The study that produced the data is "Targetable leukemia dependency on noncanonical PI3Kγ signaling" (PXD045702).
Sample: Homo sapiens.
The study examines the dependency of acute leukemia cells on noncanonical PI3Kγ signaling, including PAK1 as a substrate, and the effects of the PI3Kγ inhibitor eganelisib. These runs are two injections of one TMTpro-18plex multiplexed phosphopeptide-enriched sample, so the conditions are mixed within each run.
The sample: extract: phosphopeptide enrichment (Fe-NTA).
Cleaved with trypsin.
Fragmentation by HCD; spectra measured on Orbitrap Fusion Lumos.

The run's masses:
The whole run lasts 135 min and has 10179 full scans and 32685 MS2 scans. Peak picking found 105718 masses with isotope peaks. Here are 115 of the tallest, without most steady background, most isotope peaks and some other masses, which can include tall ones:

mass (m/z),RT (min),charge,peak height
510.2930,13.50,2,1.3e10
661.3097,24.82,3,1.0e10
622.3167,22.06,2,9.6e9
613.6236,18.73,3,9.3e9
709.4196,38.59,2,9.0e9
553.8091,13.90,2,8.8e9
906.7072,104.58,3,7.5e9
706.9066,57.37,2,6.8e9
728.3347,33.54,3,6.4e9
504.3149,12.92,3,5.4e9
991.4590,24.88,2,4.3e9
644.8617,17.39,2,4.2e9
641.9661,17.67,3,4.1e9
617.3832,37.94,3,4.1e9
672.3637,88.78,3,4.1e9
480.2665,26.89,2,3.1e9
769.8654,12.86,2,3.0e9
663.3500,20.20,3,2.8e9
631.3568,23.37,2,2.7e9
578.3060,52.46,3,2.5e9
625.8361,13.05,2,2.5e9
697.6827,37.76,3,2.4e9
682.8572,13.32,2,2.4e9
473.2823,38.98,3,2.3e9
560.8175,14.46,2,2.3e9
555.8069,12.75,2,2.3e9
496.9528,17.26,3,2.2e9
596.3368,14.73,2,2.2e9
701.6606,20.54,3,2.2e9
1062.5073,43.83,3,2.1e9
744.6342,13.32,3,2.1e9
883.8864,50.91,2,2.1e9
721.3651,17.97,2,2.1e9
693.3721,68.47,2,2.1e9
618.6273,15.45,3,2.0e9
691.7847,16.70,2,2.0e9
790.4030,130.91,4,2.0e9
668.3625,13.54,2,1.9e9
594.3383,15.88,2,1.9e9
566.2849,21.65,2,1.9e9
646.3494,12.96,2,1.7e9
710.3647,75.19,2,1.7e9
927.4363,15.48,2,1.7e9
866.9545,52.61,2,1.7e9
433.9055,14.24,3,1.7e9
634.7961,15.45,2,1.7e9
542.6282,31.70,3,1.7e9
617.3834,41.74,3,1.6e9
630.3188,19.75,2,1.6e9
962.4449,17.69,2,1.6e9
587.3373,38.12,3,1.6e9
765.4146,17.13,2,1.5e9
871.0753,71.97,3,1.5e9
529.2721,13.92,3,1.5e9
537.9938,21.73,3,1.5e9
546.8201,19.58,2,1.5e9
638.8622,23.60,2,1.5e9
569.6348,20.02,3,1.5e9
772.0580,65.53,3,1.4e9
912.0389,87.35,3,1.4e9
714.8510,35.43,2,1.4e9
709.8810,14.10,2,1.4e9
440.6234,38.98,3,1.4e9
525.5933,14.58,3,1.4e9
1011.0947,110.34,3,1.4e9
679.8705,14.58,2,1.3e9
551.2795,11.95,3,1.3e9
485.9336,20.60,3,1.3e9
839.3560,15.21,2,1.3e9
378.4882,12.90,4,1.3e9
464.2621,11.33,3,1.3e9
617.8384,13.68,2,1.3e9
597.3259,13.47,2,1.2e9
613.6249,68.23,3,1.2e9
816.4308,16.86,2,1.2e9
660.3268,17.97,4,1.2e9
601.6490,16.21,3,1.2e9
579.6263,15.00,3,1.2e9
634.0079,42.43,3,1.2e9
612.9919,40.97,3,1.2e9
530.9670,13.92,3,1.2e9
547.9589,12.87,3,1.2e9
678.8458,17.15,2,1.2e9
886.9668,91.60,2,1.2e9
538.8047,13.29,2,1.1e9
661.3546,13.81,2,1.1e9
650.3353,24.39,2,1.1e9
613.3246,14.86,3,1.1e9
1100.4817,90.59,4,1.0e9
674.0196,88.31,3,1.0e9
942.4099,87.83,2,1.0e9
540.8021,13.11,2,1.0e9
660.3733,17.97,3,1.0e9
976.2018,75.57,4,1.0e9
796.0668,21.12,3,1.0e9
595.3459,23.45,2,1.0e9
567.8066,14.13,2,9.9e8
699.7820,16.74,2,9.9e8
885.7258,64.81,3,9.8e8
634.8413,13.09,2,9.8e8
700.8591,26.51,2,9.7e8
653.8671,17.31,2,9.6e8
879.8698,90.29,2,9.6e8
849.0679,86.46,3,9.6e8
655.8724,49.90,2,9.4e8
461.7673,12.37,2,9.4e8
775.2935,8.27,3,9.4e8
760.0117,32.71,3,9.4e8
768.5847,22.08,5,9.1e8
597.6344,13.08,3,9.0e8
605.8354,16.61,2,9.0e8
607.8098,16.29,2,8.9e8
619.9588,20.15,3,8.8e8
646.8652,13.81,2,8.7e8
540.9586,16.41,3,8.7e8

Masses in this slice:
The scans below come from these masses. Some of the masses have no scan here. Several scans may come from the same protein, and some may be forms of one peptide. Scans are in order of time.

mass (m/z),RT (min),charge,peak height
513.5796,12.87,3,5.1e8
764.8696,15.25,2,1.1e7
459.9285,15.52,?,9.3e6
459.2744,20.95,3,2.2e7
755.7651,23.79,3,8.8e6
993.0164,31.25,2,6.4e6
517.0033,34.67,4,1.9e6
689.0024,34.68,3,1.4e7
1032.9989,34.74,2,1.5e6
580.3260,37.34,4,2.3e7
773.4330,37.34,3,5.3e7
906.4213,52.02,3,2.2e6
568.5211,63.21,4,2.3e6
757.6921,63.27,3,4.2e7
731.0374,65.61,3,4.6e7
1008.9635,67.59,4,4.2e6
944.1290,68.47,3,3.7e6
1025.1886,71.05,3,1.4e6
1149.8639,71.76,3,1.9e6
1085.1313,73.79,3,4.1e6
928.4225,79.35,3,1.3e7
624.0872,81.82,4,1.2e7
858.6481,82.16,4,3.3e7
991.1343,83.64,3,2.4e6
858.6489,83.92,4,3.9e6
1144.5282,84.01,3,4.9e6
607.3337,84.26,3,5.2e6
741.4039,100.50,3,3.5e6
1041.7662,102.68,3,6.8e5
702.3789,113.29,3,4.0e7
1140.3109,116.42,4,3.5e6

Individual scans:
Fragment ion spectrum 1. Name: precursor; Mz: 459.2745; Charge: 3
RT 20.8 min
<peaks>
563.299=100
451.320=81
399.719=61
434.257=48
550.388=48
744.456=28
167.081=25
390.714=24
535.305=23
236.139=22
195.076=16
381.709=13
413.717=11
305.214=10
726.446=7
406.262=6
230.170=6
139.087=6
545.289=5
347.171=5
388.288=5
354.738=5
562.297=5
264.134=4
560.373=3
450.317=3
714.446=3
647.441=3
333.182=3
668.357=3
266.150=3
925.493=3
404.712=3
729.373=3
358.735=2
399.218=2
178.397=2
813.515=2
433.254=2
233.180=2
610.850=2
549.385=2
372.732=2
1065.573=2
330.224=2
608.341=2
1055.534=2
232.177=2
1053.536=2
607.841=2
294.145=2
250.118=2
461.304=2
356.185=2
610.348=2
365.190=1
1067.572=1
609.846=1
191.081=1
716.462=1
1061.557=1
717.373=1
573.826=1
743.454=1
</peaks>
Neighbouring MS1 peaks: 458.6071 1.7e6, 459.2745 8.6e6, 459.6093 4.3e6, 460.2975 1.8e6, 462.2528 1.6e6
Possible identities:
1. [TMTpro]-EEPS[Dehydrated]PVK[TMTpro]	90%
Protein: Microtubule-associated protein 1B (MAP1B, P46821)
Matched peaks:
139.09	int PS[Dehydrated]-CO
167.08	int PS[Dehydrated]
264.13	int PS[Dehydrated]P
266.15	int S[Dehydrated]PV
305.21	intact tag
358.74	y4²⁺
406.26	a1
434.26	b1
451.32	y1
535.31	a2
545.29	b2-H2O
550.39	y2
563.30	b2
647.44	y3
716.46	y4
729.37	b4
813.52	y5
925.49	b6

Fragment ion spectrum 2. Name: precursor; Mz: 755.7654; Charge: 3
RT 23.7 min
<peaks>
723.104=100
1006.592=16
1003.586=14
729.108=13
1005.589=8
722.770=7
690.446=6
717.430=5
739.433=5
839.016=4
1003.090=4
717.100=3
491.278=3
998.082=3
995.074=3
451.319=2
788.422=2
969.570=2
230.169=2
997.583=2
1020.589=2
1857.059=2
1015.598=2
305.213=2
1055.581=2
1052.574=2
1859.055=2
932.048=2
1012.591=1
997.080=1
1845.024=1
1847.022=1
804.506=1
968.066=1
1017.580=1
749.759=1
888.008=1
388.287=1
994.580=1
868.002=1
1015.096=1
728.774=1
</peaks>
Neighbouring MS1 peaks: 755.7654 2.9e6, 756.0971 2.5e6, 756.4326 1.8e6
Possible identities:
1. [TMTpro]-ADS[Phospho]RESLK[TMTpro]PAAK[TMTpro]	50%
2. [TMTpro]-ADSRES[Phospho]LK[TMTpro]PAAK[TMTpro]	10%
Protein: Microtubule-associated protein 1B (MAP1B, P46821), if the peptide is right
Matched peaks under the best match:
305.21	intact tag
451.32	y1
491.28	b2
690.45	y4
723.10	parent-H3PO4³⁺
739.43	b8-H3PO4²⁺
749.76	parent-H2O³⁺
788.42	b8²⁺
804.51	y9²⁺
839.02	y10-H3PO4²⁺
888.01	y10²⁺

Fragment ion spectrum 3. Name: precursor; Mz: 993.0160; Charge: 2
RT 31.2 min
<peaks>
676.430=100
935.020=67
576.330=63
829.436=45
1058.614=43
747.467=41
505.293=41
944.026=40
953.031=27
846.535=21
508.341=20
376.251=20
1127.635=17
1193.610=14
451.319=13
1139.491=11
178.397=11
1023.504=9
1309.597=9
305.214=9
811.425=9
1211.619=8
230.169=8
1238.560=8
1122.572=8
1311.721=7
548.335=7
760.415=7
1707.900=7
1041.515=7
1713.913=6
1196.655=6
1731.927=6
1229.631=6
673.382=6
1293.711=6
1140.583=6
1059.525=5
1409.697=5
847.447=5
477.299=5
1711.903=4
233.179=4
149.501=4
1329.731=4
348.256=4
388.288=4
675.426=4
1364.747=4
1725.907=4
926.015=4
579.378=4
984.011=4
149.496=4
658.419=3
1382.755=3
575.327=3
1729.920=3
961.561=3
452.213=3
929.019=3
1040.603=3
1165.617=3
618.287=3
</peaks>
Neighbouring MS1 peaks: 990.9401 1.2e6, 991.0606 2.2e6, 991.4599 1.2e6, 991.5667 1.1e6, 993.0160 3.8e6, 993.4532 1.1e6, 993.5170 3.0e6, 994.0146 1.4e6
Possible identities:
1. [TMTpro]-AEAPSS[Phospho]PDVAPAGK[TMTpro]	99%
Protein: PHD and RING finger domain-containing protein 1 (PHRF1, Q9P1Y6)
Matched peaks:
305.21	intact tag
348.26	a1
376.25	b1
451.32	y1
477.30	a2
505.29	b2
508.34	y2
548.34	a3
576.33	b3
579.38	y3
658.42	y4-H2O
673.38	b4
676.43	y4
747.47	y5
760.42	b5
829.44	b6-H3PO4
846.54	y6
944.03	parent-H3PO4²⁺
961.56	y7
984.01	parent-H2O²⁺
1040.60	y8-H2O
1041.52	b8-H3PO4
1058.61	y8
1127.64	y9-H3PO4
1139.49	b8
1140.58	b9-H3PO4
1211.62	b10-H3PO4
1238.56	b9
1309.60	b10
1311.72	y11-H3PO4
1382.76	y12-H3PO4
1409.70	y11

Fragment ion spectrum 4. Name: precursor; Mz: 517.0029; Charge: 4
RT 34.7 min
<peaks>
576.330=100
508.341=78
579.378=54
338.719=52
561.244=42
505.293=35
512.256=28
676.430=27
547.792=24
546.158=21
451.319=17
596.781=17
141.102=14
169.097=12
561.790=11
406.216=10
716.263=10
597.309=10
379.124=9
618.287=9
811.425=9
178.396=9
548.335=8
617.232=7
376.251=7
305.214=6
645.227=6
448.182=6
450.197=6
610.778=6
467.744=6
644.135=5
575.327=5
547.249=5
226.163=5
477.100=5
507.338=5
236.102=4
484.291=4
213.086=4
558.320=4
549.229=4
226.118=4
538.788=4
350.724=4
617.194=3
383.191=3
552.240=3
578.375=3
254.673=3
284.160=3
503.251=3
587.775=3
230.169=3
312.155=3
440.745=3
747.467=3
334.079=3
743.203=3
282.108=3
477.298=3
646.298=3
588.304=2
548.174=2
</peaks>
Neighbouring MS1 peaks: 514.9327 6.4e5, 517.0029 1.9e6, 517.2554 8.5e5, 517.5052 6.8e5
Against scan 3, the neutral mass is about 79.97 Da heavier. Shared peaks include that scan's b1, b2, b3, y1, y2, y3, y4 and y5.
Possible identities:
1. [TMTpro]-AEAPS[Phospho]S[Phospho]PDVAPAGK[TMTpro]	99%
Protein: PHD and RING finger domain-containing protein 1 (PHRF1, Q9P1Y6)
Matched peaks:
141.10	int AP-CO
169.10	int AP
213.09	int PD
226.12	int PAG
226.16	y1²⁺
254.67	y2²⁺
305.21	intact tag
312.16	int PDV
338.72	y4²⁺
376.25	b1
383.19	int PDVA
451.32	y1
477.30	a2
505.29	b2
508.34	y2
548.34	a3
558.32	b3-H2O
576.33	b3
579.38	y3
644.14	int PS[Phospho]S[Phospho]PD
676.43	y4
743.20	int PS[Phospho]S[Phospho]PDV
747.47	y5

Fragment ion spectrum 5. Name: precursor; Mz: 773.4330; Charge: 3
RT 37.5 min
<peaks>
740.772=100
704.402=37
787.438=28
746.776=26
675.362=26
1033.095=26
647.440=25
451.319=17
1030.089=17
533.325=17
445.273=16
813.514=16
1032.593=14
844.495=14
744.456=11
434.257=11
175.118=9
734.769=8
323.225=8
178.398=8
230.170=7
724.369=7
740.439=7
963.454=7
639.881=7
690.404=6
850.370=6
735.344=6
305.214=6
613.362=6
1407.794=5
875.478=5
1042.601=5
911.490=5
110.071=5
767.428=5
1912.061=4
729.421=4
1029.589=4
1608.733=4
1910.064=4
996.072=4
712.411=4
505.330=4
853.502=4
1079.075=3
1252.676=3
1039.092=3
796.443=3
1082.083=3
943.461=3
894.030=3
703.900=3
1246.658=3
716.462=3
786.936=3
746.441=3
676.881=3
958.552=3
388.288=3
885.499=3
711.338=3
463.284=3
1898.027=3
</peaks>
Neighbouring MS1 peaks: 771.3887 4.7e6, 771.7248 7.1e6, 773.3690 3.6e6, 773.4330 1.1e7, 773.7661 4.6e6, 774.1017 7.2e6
Against scan 1, the neutral mass is about 942.48 Da heavier. Recurring here: scan 1's b1, y1 and y3.
Possible identities:
1. [TMTpro]-EVPSK[TMTpro]EEPS[Phospho]PVK[TMTpro]	99%
Protein: Microtubule-associated protein 1B (MAP1B, P46821)
Matched peaks:
305.21	intact tag
434.26	b1
451.32	y1
505.33	a2
533.33	b2
639.88	b6²⁺
647.44	y3
704.40	b7²⁺
716.46	y4-H3PO4
740.77	parent-H3PO4³⁺
746.44	int PSK[TMTpro]E
767.43	parent-H2O³⁺
787.44	b9-H3PO4²⁺
813.51	y5-H3PO4
844.50	y10-H3PO4²⁺
875.48	int PSK[TMTpro]EE
885.50	b11-H3PO4²⁺
894.03	y11-H3PO4²⁺
911.49	y5
1407.79	b7

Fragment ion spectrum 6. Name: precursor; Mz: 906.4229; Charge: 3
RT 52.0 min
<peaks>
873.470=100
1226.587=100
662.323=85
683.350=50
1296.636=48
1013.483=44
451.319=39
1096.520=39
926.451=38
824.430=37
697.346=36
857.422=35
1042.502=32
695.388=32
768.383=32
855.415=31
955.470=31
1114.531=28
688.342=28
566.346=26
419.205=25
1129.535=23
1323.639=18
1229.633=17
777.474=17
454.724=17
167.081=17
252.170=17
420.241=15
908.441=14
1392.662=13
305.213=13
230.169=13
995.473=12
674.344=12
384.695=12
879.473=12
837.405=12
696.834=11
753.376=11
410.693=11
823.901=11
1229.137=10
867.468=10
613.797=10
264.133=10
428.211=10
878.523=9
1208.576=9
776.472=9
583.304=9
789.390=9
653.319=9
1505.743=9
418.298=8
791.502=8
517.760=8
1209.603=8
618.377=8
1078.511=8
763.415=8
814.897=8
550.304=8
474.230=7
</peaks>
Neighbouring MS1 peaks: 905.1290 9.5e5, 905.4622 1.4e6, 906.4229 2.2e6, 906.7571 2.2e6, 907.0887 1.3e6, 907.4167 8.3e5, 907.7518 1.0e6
Possible identities:
1. [TMTpro]-DYNASASTIS[Phospho]PPSSMEEDK[TMTpro]	99%
Protein: Microtubule-associated protein 1B (MAP1B, P46821)
Matched peaks:
305.21	intact tag
420.24	b1
451.32	y1
566.35	y2
583.30	b2
613.80	y8²⁺
653.32	y9-H2O²⁺
662.32	y9²⁺
695.39	y3
696.83	y10-H3PO4²⁺
697.35	b3
753.38	y11-H3PO4²⁺
768.38	b4
824.43	y4
837.41	b5-H2O
855.42	b5
908.44	b6-H2O
926.45	b6
955.47	y5
995.47	b7-H2O
1013.48	b7
1042.50	y6
1096.52	b8-H2O
1114.53	b8
1129.54	y7
1208.58	y8-H2O
1209.60	b9-H2O
1226.59	y8
1296.64	b10-H3PO4
1323.64	y9
1392.66	y10-H3PO4
1505.74	y11-H3PO4

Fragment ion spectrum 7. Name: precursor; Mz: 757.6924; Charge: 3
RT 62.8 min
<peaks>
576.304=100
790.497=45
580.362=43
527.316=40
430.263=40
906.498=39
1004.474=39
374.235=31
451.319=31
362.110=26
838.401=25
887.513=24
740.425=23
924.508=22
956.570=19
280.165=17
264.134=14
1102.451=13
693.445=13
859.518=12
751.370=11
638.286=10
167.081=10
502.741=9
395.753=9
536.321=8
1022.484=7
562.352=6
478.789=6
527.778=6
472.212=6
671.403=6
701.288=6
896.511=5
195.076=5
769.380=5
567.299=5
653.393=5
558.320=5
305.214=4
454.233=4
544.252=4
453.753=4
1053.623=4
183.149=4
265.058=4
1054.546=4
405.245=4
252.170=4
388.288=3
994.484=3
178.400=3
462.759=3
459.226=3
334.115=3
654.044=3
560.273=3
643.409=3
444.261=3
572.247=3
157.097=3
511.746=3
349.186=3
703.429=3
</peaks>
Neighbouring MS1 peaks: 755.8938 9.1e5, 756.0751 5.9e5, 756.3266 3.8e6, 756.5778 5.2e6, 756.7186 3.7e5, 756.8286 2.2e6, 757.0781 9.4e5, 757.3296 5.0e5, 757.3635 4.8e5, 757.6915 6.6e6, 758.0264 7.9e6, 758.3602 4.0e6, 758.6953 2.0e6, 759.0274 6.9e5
Possible identities:
1. [TMTpro]-S[Phospho]PSLS[Phospho]PSPPS[Phospho]PLEK[TMTpro]	98%
Protein: Microtubule-associated protein 1B (MAP1B, P46821)
Matched peaks:
265.06	int S[Phospho]P
305.21	intact tag
362.11	int PPS[Phospho]
395.75	y4²⁺
430.26	y5-H3PO4²⁺
451.32	y1
472.21	b1
478.79	y6-H3PO4²⁺
527.32	y7-H3PO4²⁺
527.78	y6²⁺
558.32	b3-H3PO4
562.35	y2-H2O
567.30	y7-H2O²⁺
572.25	int PPS[Phospho]PL
576.30	y7²⁺
580.36	y2
638.29	b3-H2O
671.40	b4-H3PO4
693.45	y3
701.29	int PPS[Phospho]PLE
751.37	b4-H2O
769.38	b4
790.50	y4
838.40	b5-H3PO4
859.52	y5-H3PO4
956.57	y6-H3PO4
1022.48	b7-H3PO4
1053.62	y7-H3PO4
1054.55	y6
1102.45	b7-H2O

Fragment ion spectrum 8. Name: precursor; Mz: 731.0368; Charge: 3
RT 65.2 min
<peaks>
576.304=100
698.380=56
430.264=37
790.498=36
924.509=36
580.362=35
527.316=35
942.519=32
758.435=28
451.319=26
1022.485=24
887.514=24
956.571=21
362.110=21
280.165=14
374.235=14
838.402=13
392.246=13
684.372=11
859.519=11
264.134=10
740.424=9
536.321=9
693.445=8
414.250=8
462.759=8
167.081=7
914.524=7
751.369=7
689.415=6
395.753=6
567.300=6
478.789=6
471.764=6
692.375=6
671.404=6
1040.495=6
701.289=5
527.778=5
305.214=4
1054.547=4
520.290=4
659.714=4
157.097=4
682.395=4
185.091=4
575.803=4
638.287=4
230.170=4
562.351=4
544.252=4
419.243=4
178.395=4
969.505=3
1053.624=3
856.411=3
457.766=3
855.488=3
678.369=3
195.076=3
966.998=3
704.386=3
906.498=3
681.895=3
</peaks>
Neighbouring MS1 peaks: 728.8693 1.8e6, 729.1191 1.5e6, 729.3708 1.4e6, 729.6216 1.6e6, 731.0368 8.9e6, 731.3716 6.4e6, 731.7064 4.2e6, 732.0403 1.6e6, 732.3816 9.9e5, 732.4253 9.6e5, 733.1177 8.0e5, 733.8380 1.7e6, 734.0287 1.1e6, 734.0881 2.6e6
Possible identities:
1. [TMTpro]-S[Phospho]PSLSPSPPS[Phospho]PLEK[TMTpro]	45%
2. [TMTpro]-SPSLS[Phospho]PSPPS[Phospho]PLEK[TMTpro]	40%
3. [TMTpro]-SPS[Phospho]LSPSPPS[Phospho]PLEK[TMTpro]	15%
Protein: Microtubule-associated protein 1B (MAP1B, P46821)
Matched peaks under the best match:
157.10	int PS-CO
167.08	int PS-H2O
185.09	int PS
305.21	intact tag
362.11	int PPS[Phospho]
395.75	y4²⁺
430.26	y5-H3PO4²⁺
451.32	y1
478.79	y6-H3PO4²⁺
527.32	y7-H3PO4²⁺
527.78	y6²⁺
562.35	y2-H2O
567.30	y7-H2O²⁺
576.30	y7²⁺
580.36	y2
638.29	b3-H2O
671.40	b4-H3PO4
693.45	y3
698.38	parent-H3PO4³⁺
701.29	int PPS[Phospho]PLE
751.37	b4-H2O
758.44	b5-H3PO4
790.50	y4
838.40	b5-H2O
855.49	b6-H3PO4
856.41	b5
859.52	y5-H3PO4
942.52	b7-H3PO4
956.57	y6-H3PO4
1022.49	b7-H2O
1040.50	b7
1053.62	y7-H3PO4
1054.55	y6

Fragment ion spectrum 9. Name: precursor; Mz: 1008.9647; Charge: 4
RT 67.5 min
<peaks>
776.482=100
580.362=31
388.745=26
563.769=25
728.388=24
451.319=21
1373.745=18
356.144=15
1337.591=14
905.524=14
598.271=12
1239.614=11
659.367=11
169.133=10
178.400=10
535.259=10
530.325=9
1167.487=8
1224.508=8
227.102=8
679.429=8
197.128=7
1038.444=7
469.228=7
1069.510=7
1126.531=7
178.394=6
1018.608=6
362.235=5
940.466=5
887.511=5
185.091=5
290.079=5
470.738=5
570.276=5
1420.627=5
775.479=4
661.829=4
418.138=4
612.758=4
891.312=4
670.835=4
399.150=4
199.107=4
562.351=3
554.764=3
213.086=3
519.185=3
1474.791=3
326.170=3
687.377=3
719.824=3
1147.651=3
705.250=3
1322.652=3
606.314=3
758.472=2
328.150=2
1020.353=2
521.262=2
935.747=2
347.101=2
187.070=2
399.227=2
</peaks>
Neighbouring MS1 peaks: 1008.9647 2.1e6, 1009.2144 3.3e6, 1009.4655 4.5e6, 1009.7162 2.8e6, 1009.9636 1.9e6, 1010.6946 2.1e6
Possible identities:
1. [TMTpro]-GPAES[Phospho]PDEGITTTEGEGEC[Carbamidomethyl]EQTPEELEPVEK[TMTpro]	99%
Protein: Microtubule-associated protein 1B (MAP1B, P46821)
Matched peaks:
169.13	int PV-CO
185.09	int PD-CO
187.07	int EG
197.13	int PV
199.11	int TP
213.09	int PD
227.10	int PE
290.08	int EC[Carbamidomethyl]
326.17	int EPV
328.15	int TPE
347.10	int GEC[Carbamidomethyl]
356.14	int PEE
362.24	b1
388.75	y4²⁺
399.15	int PDEG
418.14	int C[Carbamidomethyl]EQ
451.32	y1
469.23	int PEEL
519.19	int C[Carbamidomethyl]EQT
530.33	b3
562.35	y2-H2O
580.36	y2
598.27	int PEELE
659.37	b4
679.43	y3
687.38	y9²⁺
728.39	b5-H3PO4
758.47	y4-H2O
776.48	y4
887.51	y5-H2O
905.52	y5
940.47	b7-H3PO4
1018.61	y6
1038.44	b7
1069.51	b8-H3PO4
1126.53	b9-H3PO4
1147.65	y7
1167.49	b8
1224.51	b9
1239.61	b10-H3PO4
1337.59	b10
1373.75	y9
1420.63	b11-H2O
1474.79	y10

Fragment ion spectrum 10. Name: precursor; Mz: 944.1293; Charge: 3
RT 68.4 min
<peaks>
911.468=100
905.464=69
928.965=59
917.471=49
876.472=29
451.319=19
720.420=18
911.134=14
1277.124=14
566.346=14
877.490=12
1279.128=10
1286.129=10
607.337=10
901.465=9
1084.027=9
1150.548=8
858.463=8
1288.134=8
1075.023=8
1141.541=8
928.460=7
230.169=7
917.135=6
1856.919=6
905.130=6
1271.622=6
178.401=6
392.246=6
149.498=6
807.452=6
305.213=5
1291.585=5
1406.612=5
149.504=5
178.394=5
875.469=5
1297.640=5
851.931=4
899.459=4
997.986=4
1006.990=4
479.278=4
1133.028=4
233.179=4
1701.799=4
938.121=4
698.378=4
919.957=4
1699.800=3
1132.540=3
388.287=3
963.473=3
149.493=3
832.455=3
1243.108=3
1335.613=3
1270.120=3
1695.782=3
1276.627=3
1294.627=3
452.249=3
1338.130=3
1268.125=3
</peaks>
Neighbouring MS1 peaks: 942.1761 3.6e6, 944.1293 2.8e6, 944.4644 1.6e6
Possible identities:
1. [TMTpro]-SSQLSS[Phospho]PGFC[Carbamidomethyl]NTFRPVDDK[TMTpro]	99%
Protein: PHD and RING finger domain-containing protein 1 (PHRF1, Q9P1Y6)
Matched peaks:
305.21	intact tag
392.25	b1
451.32	y1
479.28	b2
566.35	y2
607.34	b3
698.38	y9²⁺
720.42	b4
807.45	b5
851.93	y11²⁺
876.47	b6-H3PO4
877.49	y5
911.47	parent-H3PO4³⁺
919.96	y13-H2O²⁺
928.46	b14-H3PO4²⁺
928.97	y13²⁺
938.12	parent-H2O³⁺
963.47	y14-H3PO4²⁺
1006.99	y15-H3PO4²⁺
1084.03	b17-H3PO4²⁺
1133.03	b17²⁺
1141.54	b18-H3PO4²⁺
1699.80	b13-H3PO4
1856.92	y13

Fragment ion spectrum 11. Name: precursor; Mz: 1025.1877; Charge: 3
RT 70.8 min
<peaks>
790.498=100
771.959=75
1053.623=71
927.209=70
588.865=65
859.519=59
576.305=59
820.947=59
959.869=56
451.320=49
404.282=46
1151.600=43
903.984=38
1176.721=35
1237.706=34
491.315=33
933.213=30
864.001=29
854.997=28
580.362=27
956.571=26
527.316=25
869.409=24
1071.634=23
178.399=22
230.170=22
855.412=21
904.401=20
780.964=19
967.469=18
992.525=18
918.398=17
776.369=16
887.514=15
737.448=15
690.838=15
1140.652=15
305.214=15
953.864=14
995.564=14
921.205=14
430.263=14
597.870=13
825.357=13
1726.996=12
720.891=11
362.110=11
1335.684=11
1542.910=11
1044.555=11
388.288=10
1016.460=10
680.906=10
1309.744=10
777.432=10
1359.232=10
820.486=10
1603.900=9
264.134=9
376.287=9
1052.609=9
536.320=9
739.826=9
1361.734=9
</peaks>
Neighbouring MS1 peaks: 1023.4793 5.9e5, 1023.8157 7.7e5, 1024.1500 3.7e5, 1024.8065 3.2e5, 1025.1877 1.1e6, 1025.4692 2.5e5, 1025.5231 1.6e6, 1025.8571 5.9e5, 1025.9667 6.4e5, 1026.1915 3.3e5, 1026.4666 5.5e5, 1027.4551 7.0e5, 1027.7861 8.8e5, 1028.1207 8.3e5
Compared with scan 7, this peptide measures about 802.49 Da heavier. Recurring here: that scan's y1, y2, y4 and y7²⁺.
Possible identities:
1. [TMTpro]-VSPSK[TMTpro]S[Phospho]PSLS[Phospho]PSPPS[Phospho]PLEK[TMTpro]	70%
2. [TMTpro]-VSPSK[TMTpro]S[Phospho]PS[Phospho]LSPSPPS[Phospho]PLEK[TMTpro]	10%
3. [TMTpro]-VSPS[Phospho]K[TMTpro]SPSLS[Phospho]PSPPS[Phospho]PLEK[TMTpro]	10%
4. [TMTpro]-VSPSK[TMTpro]SPS[Phospho]LS[Phospho]PSPPS[Phospho]PLEK[TMTpro]	5%
Protein: Microtubule-associated protein 1B (MAP1B, P46821)
Matched peaks under the best match:
305.21	intact tag
362.11	int PPS[Phospho]
376.29	a1
404.28	b1
430.26	y5-H3PO4²⁺
451.32	y1
491.32	b2
527.32	y7-H3PO4²⁺
576.31	y7²⁺
580.36	y2
588.87	b6-H3PO4²⁺
680.91	b8-H3PO4²⁺
720.89	b8-H2O²⁺
737.45	b9-H3PO4²⁺
777.43	b9-H2O²⁺
790.50	y4
820.95	b10-H3PO4²⁺
859.52	y5-H3PO4
956.57	y6-H3PO4
992.53	parent-H3PO4³⁺
1053.62	y7-H3PO4
1140.65	y8-H3PO4
1151.60	y7
1176.72	b6-H3PO4
1237.71	y9-H3PO4
1335.68	y9

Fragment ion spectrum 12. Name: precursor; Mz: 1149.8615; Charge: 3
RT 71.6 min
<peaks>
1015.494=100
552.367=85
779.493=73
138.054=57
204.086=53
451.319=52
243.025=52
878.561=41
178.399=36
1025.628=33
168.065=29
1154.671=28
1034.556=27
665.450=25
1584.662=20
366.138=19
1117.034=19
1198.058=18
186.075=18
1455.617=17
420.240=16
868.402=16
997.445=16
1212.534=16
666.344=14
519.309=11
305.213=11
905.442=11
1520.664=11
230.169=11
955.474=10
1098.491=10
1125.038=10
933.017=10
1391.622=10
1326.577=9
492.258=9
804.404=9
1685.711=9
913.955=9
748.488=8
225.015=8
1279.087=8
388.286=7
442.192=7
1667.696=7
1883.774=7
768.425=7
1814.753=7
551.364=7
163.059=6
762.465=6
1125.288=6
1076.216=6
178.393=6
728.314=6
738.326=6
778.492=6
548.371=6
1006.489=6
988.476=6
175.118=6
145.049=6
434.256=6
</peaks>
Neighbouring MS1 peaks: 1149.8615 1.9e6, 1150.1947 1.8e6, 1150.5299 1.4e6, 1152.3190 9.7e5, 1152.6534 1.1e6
Possible identities:
1. [TMTpro]-DVM[Oxidation]SDETNNEETES[Phospho]PSQEFVNITK[TMTpro]	80%
2. [TMTpro]-DVM[Oxidation]SDETNNEETESPS[Phospho]QEFVNITK[TMTpro]	15%
Protein: Microtubule-associated protein 1B (MAP1B, P46821)
Matched peaks under the best match:
305.21	intact tag
420.24	b1
442.19	int PSQE
451.32	y1
519.31	b2
552.37	y2
665.45	y3
666.34	b3
762.47	y4-NH3
768.43	y11-H3PO4²⁺
779.49	y4
804.40	b5-CH4SO
868.40	b5
878.56	y5
997.45	b6
1025.63	y6
1098.49	b7
1154.67	y7
1212.53	b8
1326.58	b9
1391.62	y21²⁺
1455.62	b10
1520.66	b11-CH4SO
1584.66	b11
1667.70	b12-H2O
1685.71	b12
1814.75	b13
1883.77	b14-H3PO4

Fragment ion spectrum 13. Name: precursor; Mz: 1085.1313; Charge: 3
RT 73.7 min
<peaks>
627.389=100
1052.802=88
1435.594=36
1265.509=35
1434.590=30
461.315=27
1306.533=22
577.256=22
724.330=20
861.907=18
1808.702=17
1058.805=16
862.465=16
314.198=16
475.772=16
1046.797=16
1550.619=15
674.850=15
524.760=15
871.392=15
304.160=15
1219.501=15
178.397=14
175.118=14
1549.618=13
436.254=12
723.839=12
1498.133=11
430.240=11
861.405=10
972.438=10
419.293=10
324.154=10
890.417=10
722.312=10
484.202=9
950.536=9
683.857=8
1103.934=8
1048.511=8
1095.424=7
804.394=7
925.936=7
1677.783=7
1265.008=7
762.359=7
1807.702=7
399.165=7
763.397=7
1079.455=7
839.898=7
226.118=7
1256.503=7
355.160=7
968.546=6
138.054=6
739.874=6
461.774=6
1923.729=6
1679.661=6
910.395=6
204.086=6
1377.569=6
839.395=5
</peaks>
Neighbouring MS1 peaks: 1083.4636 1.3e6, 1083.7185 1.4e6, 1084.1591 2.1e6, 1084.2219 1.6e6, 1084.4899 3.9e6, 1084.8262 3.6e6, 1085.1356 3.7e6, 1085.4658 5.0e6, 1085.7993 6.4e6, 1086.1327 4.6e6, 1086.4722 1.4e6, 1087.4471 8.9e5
Possible identities:
1. [TMTpro]-RPS[Phospho]PPEPWDEEDGASC[Carbamidomethyl]STFFGSEER	99%
Protein: PHD and RING finger domain-containing protein 1 (PHRF1, Q9P1Y6)
Matched peaks:
175.12	y1
304.16	y2
314.20	b3-H3PO4²⁺
324.15	int PPE
399.17	int PWD
461.32	b1
475.77	b6-H3PO4²⁺
524.76	b6²⁺
577.26	y5
627.39	b3-H3PO4
674.85	b9-H3PO4²⁺
722.31	int PPEPWD
723.84	b9²⁺
724.33	y6
861.41	b12-H3PO4²⁺
861.91	b12-H3PO4²⁺ iso1
871.39	y7
910.40	b12²⁺
950.54	b6-H3PO4
972.44	y8
1048.51	b6
1079.46	parent-NH3³⁺
1219.50	y10
1265.01	y22²⁺
1306.53	y11
1377.57	y12
1434.59	y13
1435.59	y13 iso1
1549.62	y14
1550.62	y14 iso1
1807.70	y16

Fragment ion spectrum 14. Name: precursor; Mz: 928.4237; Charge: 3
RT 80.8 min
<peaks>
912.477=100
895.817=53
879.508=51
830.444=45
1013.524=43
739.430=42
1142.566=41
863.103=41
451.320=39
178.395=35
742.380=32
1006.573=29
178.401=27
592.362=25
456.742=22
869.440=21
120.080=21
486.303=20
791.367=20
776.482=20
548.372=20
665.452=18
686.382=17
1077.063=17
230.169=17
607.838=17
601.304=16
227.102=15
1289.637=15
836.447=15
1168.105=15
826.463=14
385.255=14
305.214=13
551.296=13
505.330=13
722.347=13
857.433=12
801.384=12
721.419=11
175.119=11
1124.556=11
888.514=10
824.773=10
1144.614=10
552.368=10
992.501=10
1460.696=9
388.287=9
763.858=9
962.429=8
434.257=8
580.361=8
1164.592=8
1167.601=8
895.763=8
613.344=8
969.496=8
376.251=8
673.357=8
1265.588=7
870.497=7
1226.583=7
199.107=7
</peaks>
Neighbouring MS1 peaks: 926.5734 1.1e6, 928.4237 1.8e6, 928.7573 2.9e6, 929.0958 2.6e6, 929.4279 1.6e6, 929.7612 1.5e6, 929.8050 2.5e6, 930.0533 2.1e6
Possible identities:
1. [TMTpro]-ELEAERS[Phospho]LMS[Phospho]S[Phospho]PEDLTK[TMTpro]	55%
Protein: Microtubule-associated protein 1B (MAP1B, P46821), if the peptide is right
Matched peaks:
305.21	intact tag
434.26	b1
451.32	y1
551.30	b7-H3PO4²⁺
552.37	y2
607.84	b8-H3PO4²⁺
665.45	y3
673.36	b9-H3PO4²⁺
722.35	b9²⁺
895.76	parent-H3PO4³⁺
1006.57	y6

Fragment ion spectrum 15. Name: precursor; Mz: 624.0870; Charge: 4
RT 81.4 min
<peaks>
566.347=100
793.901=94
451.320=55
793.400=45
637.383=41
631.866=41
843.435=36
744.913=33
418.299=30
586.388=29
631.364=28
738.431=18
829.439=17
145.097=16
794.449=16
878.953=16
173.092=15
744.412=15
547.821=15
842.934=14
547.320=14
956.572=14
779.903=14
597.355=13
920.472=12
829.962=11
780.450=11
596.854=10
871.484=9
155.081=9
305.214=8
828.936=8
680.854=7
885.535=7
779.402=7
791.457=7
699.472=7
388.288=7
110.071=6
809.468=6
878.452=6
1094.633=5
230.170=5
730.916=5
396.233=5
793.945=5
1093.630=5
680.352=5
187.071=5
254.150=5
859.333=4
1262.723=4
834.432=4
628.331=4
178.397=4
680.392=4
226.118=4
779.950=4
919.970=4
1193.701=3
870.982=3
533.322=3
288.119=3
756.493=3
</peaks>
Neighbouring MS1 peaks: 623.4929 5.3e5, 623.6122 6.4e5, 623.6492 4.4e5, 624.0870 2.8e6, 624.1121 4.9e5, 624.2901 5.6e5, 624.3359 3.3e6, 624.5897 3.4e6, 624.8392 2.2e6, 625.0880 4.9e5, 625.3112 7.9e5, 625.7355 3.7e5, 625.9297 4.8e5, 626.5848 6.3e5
Possible identities:
1. [TMTpro]-LPALGEAHVS[Phospho]PEVATADK[TMTpro]	99%
Protein: PHD and RING finger domain-containing protein 1 (PHRF1, Q9P1Y6)
Matched peaks:
110.07	imm. H
145.10	int AT-CO
155.08	int AT-H2O
173.09	int AT
187.07	int GE
288.12	int TAD
305.21	intact tag
396.23	y5-H2O²⁺
418.30	b1
451.32	y1
547.32	b8²⁺
547.82	b8²⁺ iso1
566.35	y2
586.39	b3
596.85	b9²⁺
597.36	b9²⁺ iso1
631.36	b10-H3PO4²⁺
631.87	b10-H3PO4²⁺ iso1
637.38	y3
680.35	b10²⁺
680.85	b10²⁺ iso1
699.47	b4
738.43	y4
744.41	b12-H3PO4²⁺
756.49	b5
791.46	y5-H2O
793.40	b12²⁺
793.95	b13-H3PO4²⁺
809.47	y5
842.93	b13²⁺
878.45	b14²⁺
885.54	b6
919.97	b15-H2O²⁺
956.57	b7
1093.63	b8
1094.63	b8 iso1

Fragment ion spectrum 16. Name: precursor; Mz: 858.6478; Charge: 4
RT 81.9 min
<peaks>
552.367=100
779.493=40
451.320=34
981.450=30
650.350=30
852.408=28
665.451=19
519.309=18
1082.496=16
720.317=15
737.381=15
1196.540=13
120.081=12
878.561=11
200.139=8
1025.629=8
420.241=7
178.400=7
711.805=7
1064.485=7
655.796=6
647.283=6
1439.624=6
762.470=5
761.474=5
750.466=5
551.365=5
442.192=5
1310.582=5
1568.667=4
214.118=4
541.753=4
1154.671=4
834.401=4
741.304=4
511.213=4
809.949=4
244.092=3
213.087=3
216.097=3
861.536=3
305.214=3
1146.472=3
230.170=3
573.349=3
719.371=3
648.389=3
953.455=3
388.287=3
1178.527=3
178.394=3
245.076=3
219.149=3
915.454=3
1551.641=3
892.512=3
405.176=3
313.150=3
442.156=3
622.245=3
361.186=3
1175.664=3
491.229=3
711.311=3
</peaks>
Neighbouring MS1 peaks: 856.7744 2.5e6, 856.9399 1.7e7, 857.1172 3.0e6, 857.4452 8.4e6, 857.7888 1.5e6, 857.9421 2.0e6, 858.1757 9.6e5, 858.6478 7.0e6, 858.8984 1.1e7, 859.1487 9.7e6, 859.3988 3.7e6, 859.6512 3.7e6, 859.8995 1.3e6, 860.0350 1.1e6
Possible identities:
1. [TMTpro]-DVMSDETNNEETES[Phospho]PSQEFVNITK[TMTpro]	80%
2. [TMTpro]-DVMSDETNNEETESPS[Phospho]QEFVNITK[TMTpro]	10%
3. [TMTpro]-DVMSDETNNEET[Phospho]ESPSQEFVNITK[TMTpro]	5%
Protein: Microtubule-associated protein 1B (MAP1B, P46821)
Matched peaks under the best match:
120.08	imm. F
214.12	int VN
216.10	int TN
244.09	int NE
245.08	int DE
305.21	intact tag
313.15	int PSQ
361.19	int FVN
405.18	int QEF
420.24	b1
442.19	int PSQE
451.32	y1
519.31	b2
552.37	y2
650.35	b3
665.45	y3
719.37	b4-H2O
737.38	b4
762.47	y4-NH3
779.49	y4
834.40	b5-H2O
852.41	b5
861.54	y5-NH3
878.56	y5
953.46	a6
981.45	b6
1025.63	y6
1064.49	b7-H2O
1082.50	b7
1154.67	y7
1178.53	b8-H2O
1196.54	b8
1310.58	b9
1439.62	b10
1551.64	b11-NH3
1568.67	b11

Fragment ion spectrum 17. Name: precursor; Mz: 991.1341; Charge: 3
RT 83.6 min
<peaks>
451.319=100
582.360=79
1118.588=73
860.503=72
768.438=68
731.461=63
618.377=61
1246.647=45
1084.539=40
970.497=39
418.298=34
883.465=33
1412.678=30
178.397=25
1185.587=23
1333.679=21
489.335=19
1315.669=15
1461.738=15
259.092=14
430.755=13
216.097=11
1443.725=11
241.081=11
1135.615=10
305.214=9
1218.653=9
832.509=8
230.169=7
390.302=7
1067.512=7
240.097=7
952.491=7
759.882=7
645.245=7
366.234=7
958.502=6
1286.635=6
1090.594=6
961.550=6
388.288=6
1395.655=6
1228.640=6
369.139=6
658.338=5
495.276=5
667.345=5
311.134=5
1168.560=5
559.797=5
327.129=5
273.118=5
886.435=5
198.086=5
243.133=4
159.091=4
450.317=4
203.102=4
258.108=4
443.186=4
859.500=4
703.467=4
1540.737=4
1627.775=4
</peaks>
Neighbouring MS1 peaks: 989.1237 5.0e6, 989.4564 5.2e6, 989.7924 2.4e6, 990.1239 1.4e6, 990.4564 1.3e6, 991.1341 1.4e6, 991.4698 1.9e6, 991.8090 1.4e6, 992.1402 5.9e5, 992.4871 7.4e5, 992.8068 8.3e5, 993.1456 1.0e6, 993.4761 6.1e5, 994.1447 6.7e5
Possible identities:
1. [TMTpro]-IAELEEEQSQGS[Phospho]TTNSDWMK[TMTpro]	95%
Protein: Microtubule-associated protein 1B (MAP1B, P46821)
Matched peaks:
159.09	imm. W
198.09	int QS-H2O
203.10	int TT
216.10	int QS
240.10	int EQ-H2O
241.08	int EE-H2O
243.13	int EL
258.11	int EQ
259.09	int EE
273.12	int SQG
305.21	intact tag
390.30	a1
418.30	b1
451.32	y1
489.34	b2
582.36	y2
618.38	b3
703.47	a4
731.46	b4
768.44	y3
832.51	a5
860.50	b5
883.47	y4
952.49	y5-H2O
970.50	y5
1067.51	y6-NH3
1084.54	y6
1090.59	a7
1118.59	b7
1168.56	y7-NH3
1185.59	y7
1218.65	a8
1228.64	b8-H2O
1246.65	b8
1286.64	y8
1315.67	b9-H2O
1333.68	b9
1412.68	y10-H3PO4
1443.73	b10-H2O
1461.74	b10
1540.74	y11-H3PO4
1627.78	y12-H3PO4

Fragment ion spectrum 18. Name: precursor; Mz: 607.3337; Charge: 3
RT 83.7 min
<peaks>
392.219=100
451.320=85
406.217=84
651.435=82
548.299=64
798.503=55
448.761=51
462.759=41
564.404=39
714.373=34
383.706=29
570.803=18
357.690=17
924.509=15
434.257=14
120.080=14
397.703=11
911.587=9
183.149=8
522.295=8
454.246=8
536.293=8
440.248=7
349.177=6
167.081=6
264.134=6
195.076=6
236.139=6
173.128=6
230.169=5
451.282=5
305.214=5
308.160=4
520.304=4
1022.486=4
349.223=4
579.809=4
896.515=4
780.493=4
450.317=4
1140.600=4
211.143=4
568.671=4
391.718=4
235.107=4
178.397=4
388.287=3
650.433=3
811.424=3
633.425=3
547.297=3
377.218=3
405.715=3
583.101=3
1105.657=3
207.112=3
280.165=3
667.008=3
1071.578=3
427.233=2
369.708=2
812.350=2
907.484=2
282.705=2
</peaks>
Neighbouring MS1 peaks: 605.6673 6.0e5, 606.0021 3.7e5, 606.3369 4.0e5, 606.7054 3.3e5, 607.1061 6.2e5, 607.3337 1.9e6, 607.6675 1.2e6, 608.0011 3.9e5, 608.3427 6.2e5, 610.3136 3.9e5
Possible identities:
1. [TMTpro]-ENPS[Phospho]PLFSIK[TMTpro]	99%
Protein: PHD and RING finger domain-containing protein 1 (PHRF1, Q9P1Y6)
Matched peaks:
120.08	imm. F
183.15	int PL-CO
207.11	int FS-CO
211.14	int PL
235.11	int FS
282.71	y2²⁺
305.21	intact tag
434.26	b1
451.32	y1
520.30	a2
548.30	b2
564.40	y2
579.81	y7-NH3²⁺
633.43	y3-H2O
651.44	y3
714.37	b4-H3PO4
780.49	y4-H2O
798.50	y4
811.42	b5-H3PO4
812.35	b4
911.59	y5
924.51	b6-H3PO4
1022.49	b6
1071.58	b7-H3PO4

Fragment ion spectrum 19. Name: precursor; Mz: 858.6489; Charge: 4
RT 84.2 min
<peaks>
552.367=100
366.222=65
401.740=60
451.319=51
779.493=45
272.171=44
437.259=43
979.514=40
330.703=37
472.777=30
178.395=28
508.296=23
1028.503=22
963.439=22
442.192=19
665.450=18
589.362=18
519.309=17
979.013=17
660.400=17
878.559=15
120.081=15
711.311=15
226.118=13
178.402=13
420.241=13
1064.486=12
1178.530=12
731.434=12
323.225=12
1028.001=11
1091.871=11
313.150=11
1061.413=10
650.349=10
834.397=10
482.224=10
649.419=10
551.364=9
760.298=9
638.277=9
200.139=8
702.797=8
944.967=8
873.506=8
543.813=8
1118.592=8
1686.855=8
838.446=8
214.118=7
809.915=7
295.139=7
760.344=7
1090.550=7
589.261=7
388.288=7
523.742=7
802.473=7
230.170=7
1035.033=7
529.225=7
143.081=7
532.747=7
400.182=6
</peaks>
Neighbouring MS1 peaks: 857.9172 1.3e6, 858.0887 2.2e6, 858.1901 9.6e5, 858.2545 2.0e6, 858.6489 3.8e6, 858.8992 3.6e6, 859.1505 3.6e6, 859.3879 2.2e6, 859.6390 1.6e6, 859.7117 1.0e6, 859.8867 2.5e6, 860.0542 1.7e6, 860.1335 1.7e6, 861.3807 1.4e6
Possible identities:
1. [TMTpro]-DVMS[Phospho]DETNNEETESPSQEFVNITK[TMTpro]	99%
Protein: Microtubule-associated protein 1B (MAP1B, P46821)
Matched peaks:
120.08	imm. F
295.14	int PSQ-H2O
313.15	int PSQ
400.18	int SPSQ
420.24	b1
442.19	int PSQE
451.32	y1
519.31	b2
552.37	y2
589.26	int PSQEF
650.35	b3
665.45	y3
779.49	y4
834.40	b5-H3PO4
878.56	y5
963.44	b6-H3PO4
1061.41	b6
1064.49	b7-H3PO4
1178.53	b8-H3PO4

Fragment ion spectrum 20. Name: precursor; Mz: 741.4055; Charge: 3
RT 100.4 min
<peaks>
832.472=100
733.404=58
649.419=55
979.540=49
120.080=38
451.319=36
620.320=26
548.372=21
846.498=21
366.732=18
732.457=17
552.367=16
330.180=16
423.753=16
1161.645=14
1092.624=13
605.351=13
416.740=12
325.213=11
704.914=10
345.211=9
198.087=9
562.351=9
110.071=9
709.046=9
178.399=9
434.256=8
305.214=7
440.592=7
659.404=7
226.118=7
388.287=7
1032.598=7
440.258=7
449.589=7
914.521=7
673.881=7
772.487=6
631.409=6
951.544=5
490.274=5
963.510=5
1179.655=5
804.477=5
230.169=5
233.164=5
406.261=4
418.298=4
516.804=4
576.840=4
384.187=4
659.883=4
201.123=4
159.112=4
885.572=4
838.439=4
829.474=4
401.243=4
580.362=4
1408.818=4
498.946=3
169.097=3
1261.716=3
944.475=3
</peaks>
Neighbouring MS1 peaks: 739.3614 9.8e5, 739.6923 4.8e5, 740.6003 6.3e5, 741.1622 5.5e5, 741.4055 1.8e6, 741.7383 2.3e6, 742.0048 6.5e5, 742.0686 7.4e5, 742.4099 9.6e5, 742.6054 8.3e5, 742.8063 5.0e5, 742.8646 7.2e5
Possible identities:
1. [TMTpro]-EADLVFISVNT[Phospho]PTK[TMTpro]	99%
Protein: UDP-glucose 6-dehydrogenase (UGDH, O60701)
Matched peaks:
120.08	imm. F
201.12	int IS
305.21	intact tag
325.21	y3²⁺
366.73	y4-H3PO4²⁺
406.26	a1
423.75	y5-H3PO4²⁺
434.26	b1
451.32	y1
516.80	y7-H3PO4²⁺
552.37	y2
620.32	b3
631.41	y3-H2O
649.42	y3
732.46	y4-H3PO4
733.40	b4
804.48	a5
832.47	b5
846.50	y5-H3PO4
944.48	y5
951.54	a6
979.54	b6
1032.60	y7-H3PO4
1092.62	b7
1161.65	b8-H2O
1179.66	b8

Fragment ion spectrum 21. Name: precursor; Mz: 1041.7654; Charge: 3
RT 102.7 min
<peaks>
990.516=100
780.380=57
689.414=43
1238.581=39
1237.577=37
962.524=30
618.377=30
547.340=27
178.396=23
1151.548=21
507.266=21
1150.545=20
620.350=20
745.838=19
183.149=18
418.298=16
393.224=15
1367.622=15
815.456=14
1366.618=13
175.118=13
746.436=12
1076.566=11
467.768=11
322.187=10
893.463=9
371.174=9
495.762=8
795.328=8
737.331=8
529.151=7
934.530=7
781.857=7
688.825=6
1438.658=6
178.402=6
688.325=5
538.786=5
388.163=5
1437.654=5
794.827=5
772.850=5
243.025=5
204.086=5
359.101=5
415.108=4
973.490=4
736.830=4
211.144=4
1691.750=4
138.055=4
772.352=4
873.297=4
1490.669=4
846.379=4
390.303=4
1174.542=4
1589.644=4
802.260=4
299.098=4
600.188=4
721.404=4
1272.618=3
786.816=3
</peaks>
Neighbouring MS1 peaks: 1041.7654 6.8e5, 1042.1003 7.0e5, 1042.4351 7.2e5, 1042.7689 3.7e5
Possible identities:
1. [TMTpro]-LEAAGS[Phospho]FNS[Phospho]DDDAESC[Carbamidomethyl]PIC[Carbamidomethyl]LNAFR	99%
Protein: PHD and RING finger domain-containing protein 1 (PHRF1, Q9P1Y6)
Matched peaks:
175.12	y1
183.15	int PI-CO
211.14	int PI
322.19	y2
371.17	int C[Carbamidomethyl]PI
388.16	int C[Carbamidomethyl]LN
390.30	a1
393.22	y3
418.30	b1
495.76	y8²⁺
507.27	y4
547.34	b2
618.38	b3
620.35	y5
689.41	b4
746.44	b5
780.38	y6
815.46	b6-H3PO4
893.46	y7
962.52	b7-H3PO4
973.49	y8-NH3
990.52	y8
1076.57	b8-H3PO4
1150.55	y9
1151.55	y9 iso1
1174.54	b8
1237.58	y10
1238.58	y10 iso1
1366.62	y11
1367.62	y11 iso1
1437.65	y12
1438.66	y12 iso1

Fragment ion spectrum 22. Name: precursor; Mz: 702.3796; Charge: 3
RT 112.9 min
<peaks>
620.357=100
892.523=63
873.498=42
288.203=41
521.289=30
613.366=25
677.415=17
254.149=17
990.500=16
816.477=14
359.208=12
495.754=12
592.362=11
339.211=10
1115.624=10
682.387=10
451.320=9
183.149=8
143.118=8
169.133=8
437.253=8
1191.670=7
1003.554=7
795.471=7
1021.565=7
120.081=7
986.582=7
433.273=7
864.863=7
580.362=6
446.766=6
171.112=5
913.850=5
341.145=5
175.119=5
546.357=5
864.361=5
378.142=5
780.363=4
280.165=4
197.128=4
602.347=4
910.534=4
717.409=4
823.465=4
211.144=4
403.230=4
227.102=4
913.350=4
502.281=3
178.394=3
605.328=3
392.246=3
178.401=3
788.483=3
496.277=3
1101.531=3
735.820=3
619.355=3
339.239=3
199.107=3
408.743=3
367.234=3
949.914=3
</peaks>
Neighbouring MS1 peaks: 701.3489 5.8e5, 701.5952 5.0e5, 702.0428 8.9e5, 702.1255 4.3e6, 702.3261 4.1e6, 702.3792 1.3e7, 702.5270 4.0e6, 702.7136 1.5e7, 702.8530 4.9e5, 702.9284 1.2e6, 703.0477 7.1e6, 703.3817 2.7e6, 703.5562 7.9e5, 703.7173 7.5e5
Possible identities:
1. [TMTpro]-SEVPVGLEPIS[Phospho]PLDLR	99%
Protein: Histone deacetylase 9 (HDAC9, Q9UKV0)
Matched peaks:
143.12	int GL-CO
169.13	int VP-CO
171.11	int GL
175.12	y1
183.15	int PI-CO
197.13	int VP
199.11	int EP-CO
211.14	int PI
227.10	int EP
254.15	int PVG
288.20	y2
367.23	int PVGL
378.14	int PIS[Phospho]
392.25	b1
403.23	y3
446.77	y8-H3PO4²⁺
495.75	y8²⁺
496.28	int PVGLE
521.29	b2
592.36	a3
602.35	b3-H2O
613.37	y5
620.36	b3
682.39	y6-H3PO4
717.41	b4
780.36	y6
788.48	a5
795.47	y7-H3PO4
816.48	b5
873.50	b6
892.52	y8-H3PO4
986.58	b7
990.50	y8
1021.57	y9-H3PO4
1101.53	y9-H2O
1115.62	b8
1191.67	y11-H3PO4

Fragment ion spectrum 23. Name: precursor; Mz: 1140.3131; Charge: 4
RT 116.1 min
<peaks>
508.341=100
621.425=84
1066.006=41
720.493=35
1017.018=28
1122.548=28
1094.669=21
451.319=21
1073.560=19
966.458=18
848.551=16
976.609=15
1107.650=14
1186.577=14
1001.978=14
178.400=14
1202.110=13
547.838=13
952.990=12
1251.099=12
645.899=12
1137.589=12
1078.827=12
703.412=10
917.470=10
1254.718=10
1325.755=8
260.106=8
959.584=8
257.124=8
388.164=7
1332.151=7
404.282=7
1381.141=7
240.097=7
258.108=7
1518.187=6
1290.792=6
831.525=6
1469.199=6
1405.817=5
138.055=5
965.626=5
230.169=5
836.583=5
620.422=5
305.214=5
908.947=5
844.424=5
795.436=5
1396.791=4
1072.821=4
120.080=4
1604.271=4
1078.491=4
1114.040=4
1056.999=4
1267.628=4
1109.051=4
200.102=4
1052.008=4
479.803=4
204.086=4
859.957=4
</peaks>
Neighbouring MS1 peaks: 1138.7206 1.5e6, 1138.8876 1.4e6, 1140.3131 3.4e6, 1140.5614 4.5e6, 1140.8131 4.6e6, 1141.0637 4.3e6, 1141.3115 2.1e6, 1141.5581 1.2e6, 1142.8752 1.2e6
Possible identities:
1. [TMTpro]-VK[TMTpro]EEPVDS[Phospho]DEDAQIQEMESGEQAAFMQQVIGK[TMTpro]	99%
Protein: a variant or close relative of Histone deacetylase 9 (HDAC9, Q9UKV0)
Matched peaks:
120.08	imm. F
200.10	int AQ
240.10	int QE-H2O
257.12	int QQ
258.11	int QE
260.11	int MQ
305.21	intact tag
388.16	int MQQ
404.28	b1
451.32	y1
508.34	y2
547.84	b4²⁺
621.43	y3
645.90	b6²⁺
703.41	b7²⁺
720.49	y4
795.44	b9-H3PO4²⁺
831.53	y5-NH3
836.58	b2
844.42	b9²⁺
848.55	y5
859.96	b10-H3PO4²⁺
908.95	b10²⁺
917.47	b11-H3PO4²⁺
952.99	b12-H3PO4²⁺
959.58	y6-NH3
965.63	b3
966.46	b11²⁺
976.61	y6
1001.98	b12²⁺
1017.02	b13-H3PO4²⁺
1057.00	b13-H2O²⁺
1066.01	b13²⁺
1073.56	b14-H3PO4²⁺
1094.67	b4
1107.65	y7
1114.04	b14-NH3²⁺
1122.55	b14²⁺
1137.59	b15-H3PO4²⁺
1186.58	b15²⁺
1202.11	b16-H3PO4²⁺
1251.10	b16²⁺
1254.72	y8
1267.63	b17-H3PO4²⁺
1290.79	b6
1325.76	y9
1332.15	b18-H3PO4²⁺
1381.14	b18²⁺
1396.79	y10
1405.82	b7

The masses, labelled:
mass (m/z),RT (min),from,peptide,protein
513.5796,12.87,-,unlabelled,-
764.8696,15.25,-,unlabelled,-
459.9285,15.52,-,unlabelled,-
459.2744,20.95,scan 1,[TMTpro]-EEPS[Dehydrated]PVK[TMTpro],MAP1B
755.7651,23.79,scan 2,[TMTpro]-ADS[Phospho]RESLK[TMTpro]PAAK[TMTpro] (only a guess),"MAP1B, if the peptide is right"
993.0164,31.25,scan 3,[TMTpro]-AEAPSS[Phospho]PDVAPAGK[TMTpro],PHRF1
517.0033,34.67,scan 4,[TMTpro]-AEAPS[Phospho]S[Phospho]PDVAPAGK[TMTpro],PHRF1
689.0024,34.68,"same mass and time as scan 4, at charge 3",[TMTpro]-AEAPS[Phospho]S[Phospho]PDVAPAGK[TMTpro],PHRF1
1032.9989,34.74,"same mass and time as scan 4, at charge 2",[TMTpro]-AEAPS[Phospho]S[Phospho]PDVAPAGK[TMTpro],PHRF1
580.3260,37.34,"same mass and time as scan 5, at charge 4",[TMTpro]-EVPSK[TMTpro]EEPS[Phospho]PVK[TMTpro],MAP1B
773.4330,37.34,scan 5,[TMTpro]-EVPSK[TMTpro]EEPS[Phospho]PVK[TMTpro],MAP1B
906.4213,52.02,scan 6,[TMTpro]-DYNASASTIS[Phospho]PPSSMEEDK[TMTpro],MAP1B
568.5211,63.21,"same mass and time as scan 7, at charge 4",[TMTpro]-S[Phospho]PSLS[Phospho]PSPPS[Phospho]PLEK[TMTpro],MAP1B
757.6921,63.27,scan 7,[TMTpro]-S[Phospho]PSLS[Phospho]PSPPS[Phospho]PLEK[TMTpro],MAP1B
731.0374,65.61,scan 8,[TMTpro]-S[Phospho]PSLSPSPPS[Phospho]PLEK[TMTpro] (site uncertain),MAP1B
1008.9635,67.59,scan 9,[TMTpro]-GPAES[Phospho]PDEGITTTEGEGEC[Carbamidomethyl]EQTPEELEPVEK[TMTpro],MAP1B
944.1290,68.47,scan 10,[TMTpro]-SSQLSS[Phospho]PGFC[Carbamidomethyl]NTFRPVDDK[TMTpro],PHRF1
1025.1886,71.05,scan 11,[TMTpro]-VSPSK[TMTpro]S[Phospho]PSLS[Phospho]PSPPS[Phospho]PLEK[TMTpro] (site uncertain),MAP1B
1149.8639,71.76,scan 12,[TMTpro]-DVM[Oxidation]SDETNNEETES[Phospho]PSQEFVNITK[TMTpro] (site uncertain),MAP1B
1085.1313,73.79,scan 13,[TMTpro]-RPS[Phospho]PPEPWDEEDGASC[Carbamidomethyl]STFFGSEER,PHRF1
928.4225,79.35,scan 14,[TMTpro]-ELEAERS[Phospho]LMS[Phospho]S[Phospho]PEDLTK[TMTpro] (uncertain),"MAP1B, if the peptide is right"
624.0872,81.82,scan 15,[TMTpro]-LPALGEAHVS[Phospho]PEVATADK[TMTpro],PHRF1
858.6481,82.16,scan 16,[TMTpro]-DVMSDETNNEETES[Phospho]PSQEFVNITK[TMTpro] (site uncertain),MAP1B
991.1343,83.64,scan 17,[TMTpro]-IAELEEEQSQGS[Phospho]TTNSDWMK[TMTpro],MAP1B
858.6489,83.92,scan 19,[TMTpro]-DVMS[Phospho]DETNNEETESPSQEFVNITK[TMTpro],MAP1B
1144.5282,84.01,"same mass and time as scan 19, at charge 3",[TMTpro]-DVMS[Phospho]DETNNEETESPSQEFVNITK[TMTpro],MAP1B
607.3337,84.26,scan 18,[TMTpro]-ENPS[Phospho]PLFSIK[TMTpro],PHRF1
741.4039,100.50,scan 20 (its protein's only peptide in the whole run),[TMTpro]-EADLVFISVNT[Phospho]PTK[TMTpro],UGDH (rests on one peptide)
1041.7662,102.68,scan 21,[TMTpro]-LEAAGS[Phospho]FNS[Phospho]DDDAESC[Carbamidomethyl]PIC[Carbamidomethyl]LNAFR,PHRF1
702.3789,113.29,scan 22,[TMTpro]-SEVPVGLEPIS[Phospho]PLDLR,HDAC9
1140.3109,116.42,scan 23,[TMTpro]-VK[TMTpro]EEPVDS[Phospho]DEDAQIQEMESGEQAAFMQQVIGK[TMTpro],a variant or close relative of HDAC9

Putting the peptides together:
- Scans 1, 5, 6, 7, 8, 9, 11, 12, 16, 17 and 19: 8 peptides of Microtubule-associated protein 1B (MAP1B, P46821). These scans cover residues 328-347, 606-617, 887-917, 1141-1164, 1199-1217 and 1251-1269 of its 2468 residues. Scans 2 and 14 may belong here too.
- Scans 3, 4, 10, 13, 15, 18 and 21: 6 peptides of PHD and RING finger domain-containing protein 1 (PHRF1, Q9P1Y6). These scans cover residues 93-116, 788-806, 811-820, 934-958, 1220-1237 and 1355-1368 of its 1649 residues.
- Scans 22 and 23: 2 peptides of Histone deacetylase 9 (HDAC9, Q9UKV0) or of its close relatives.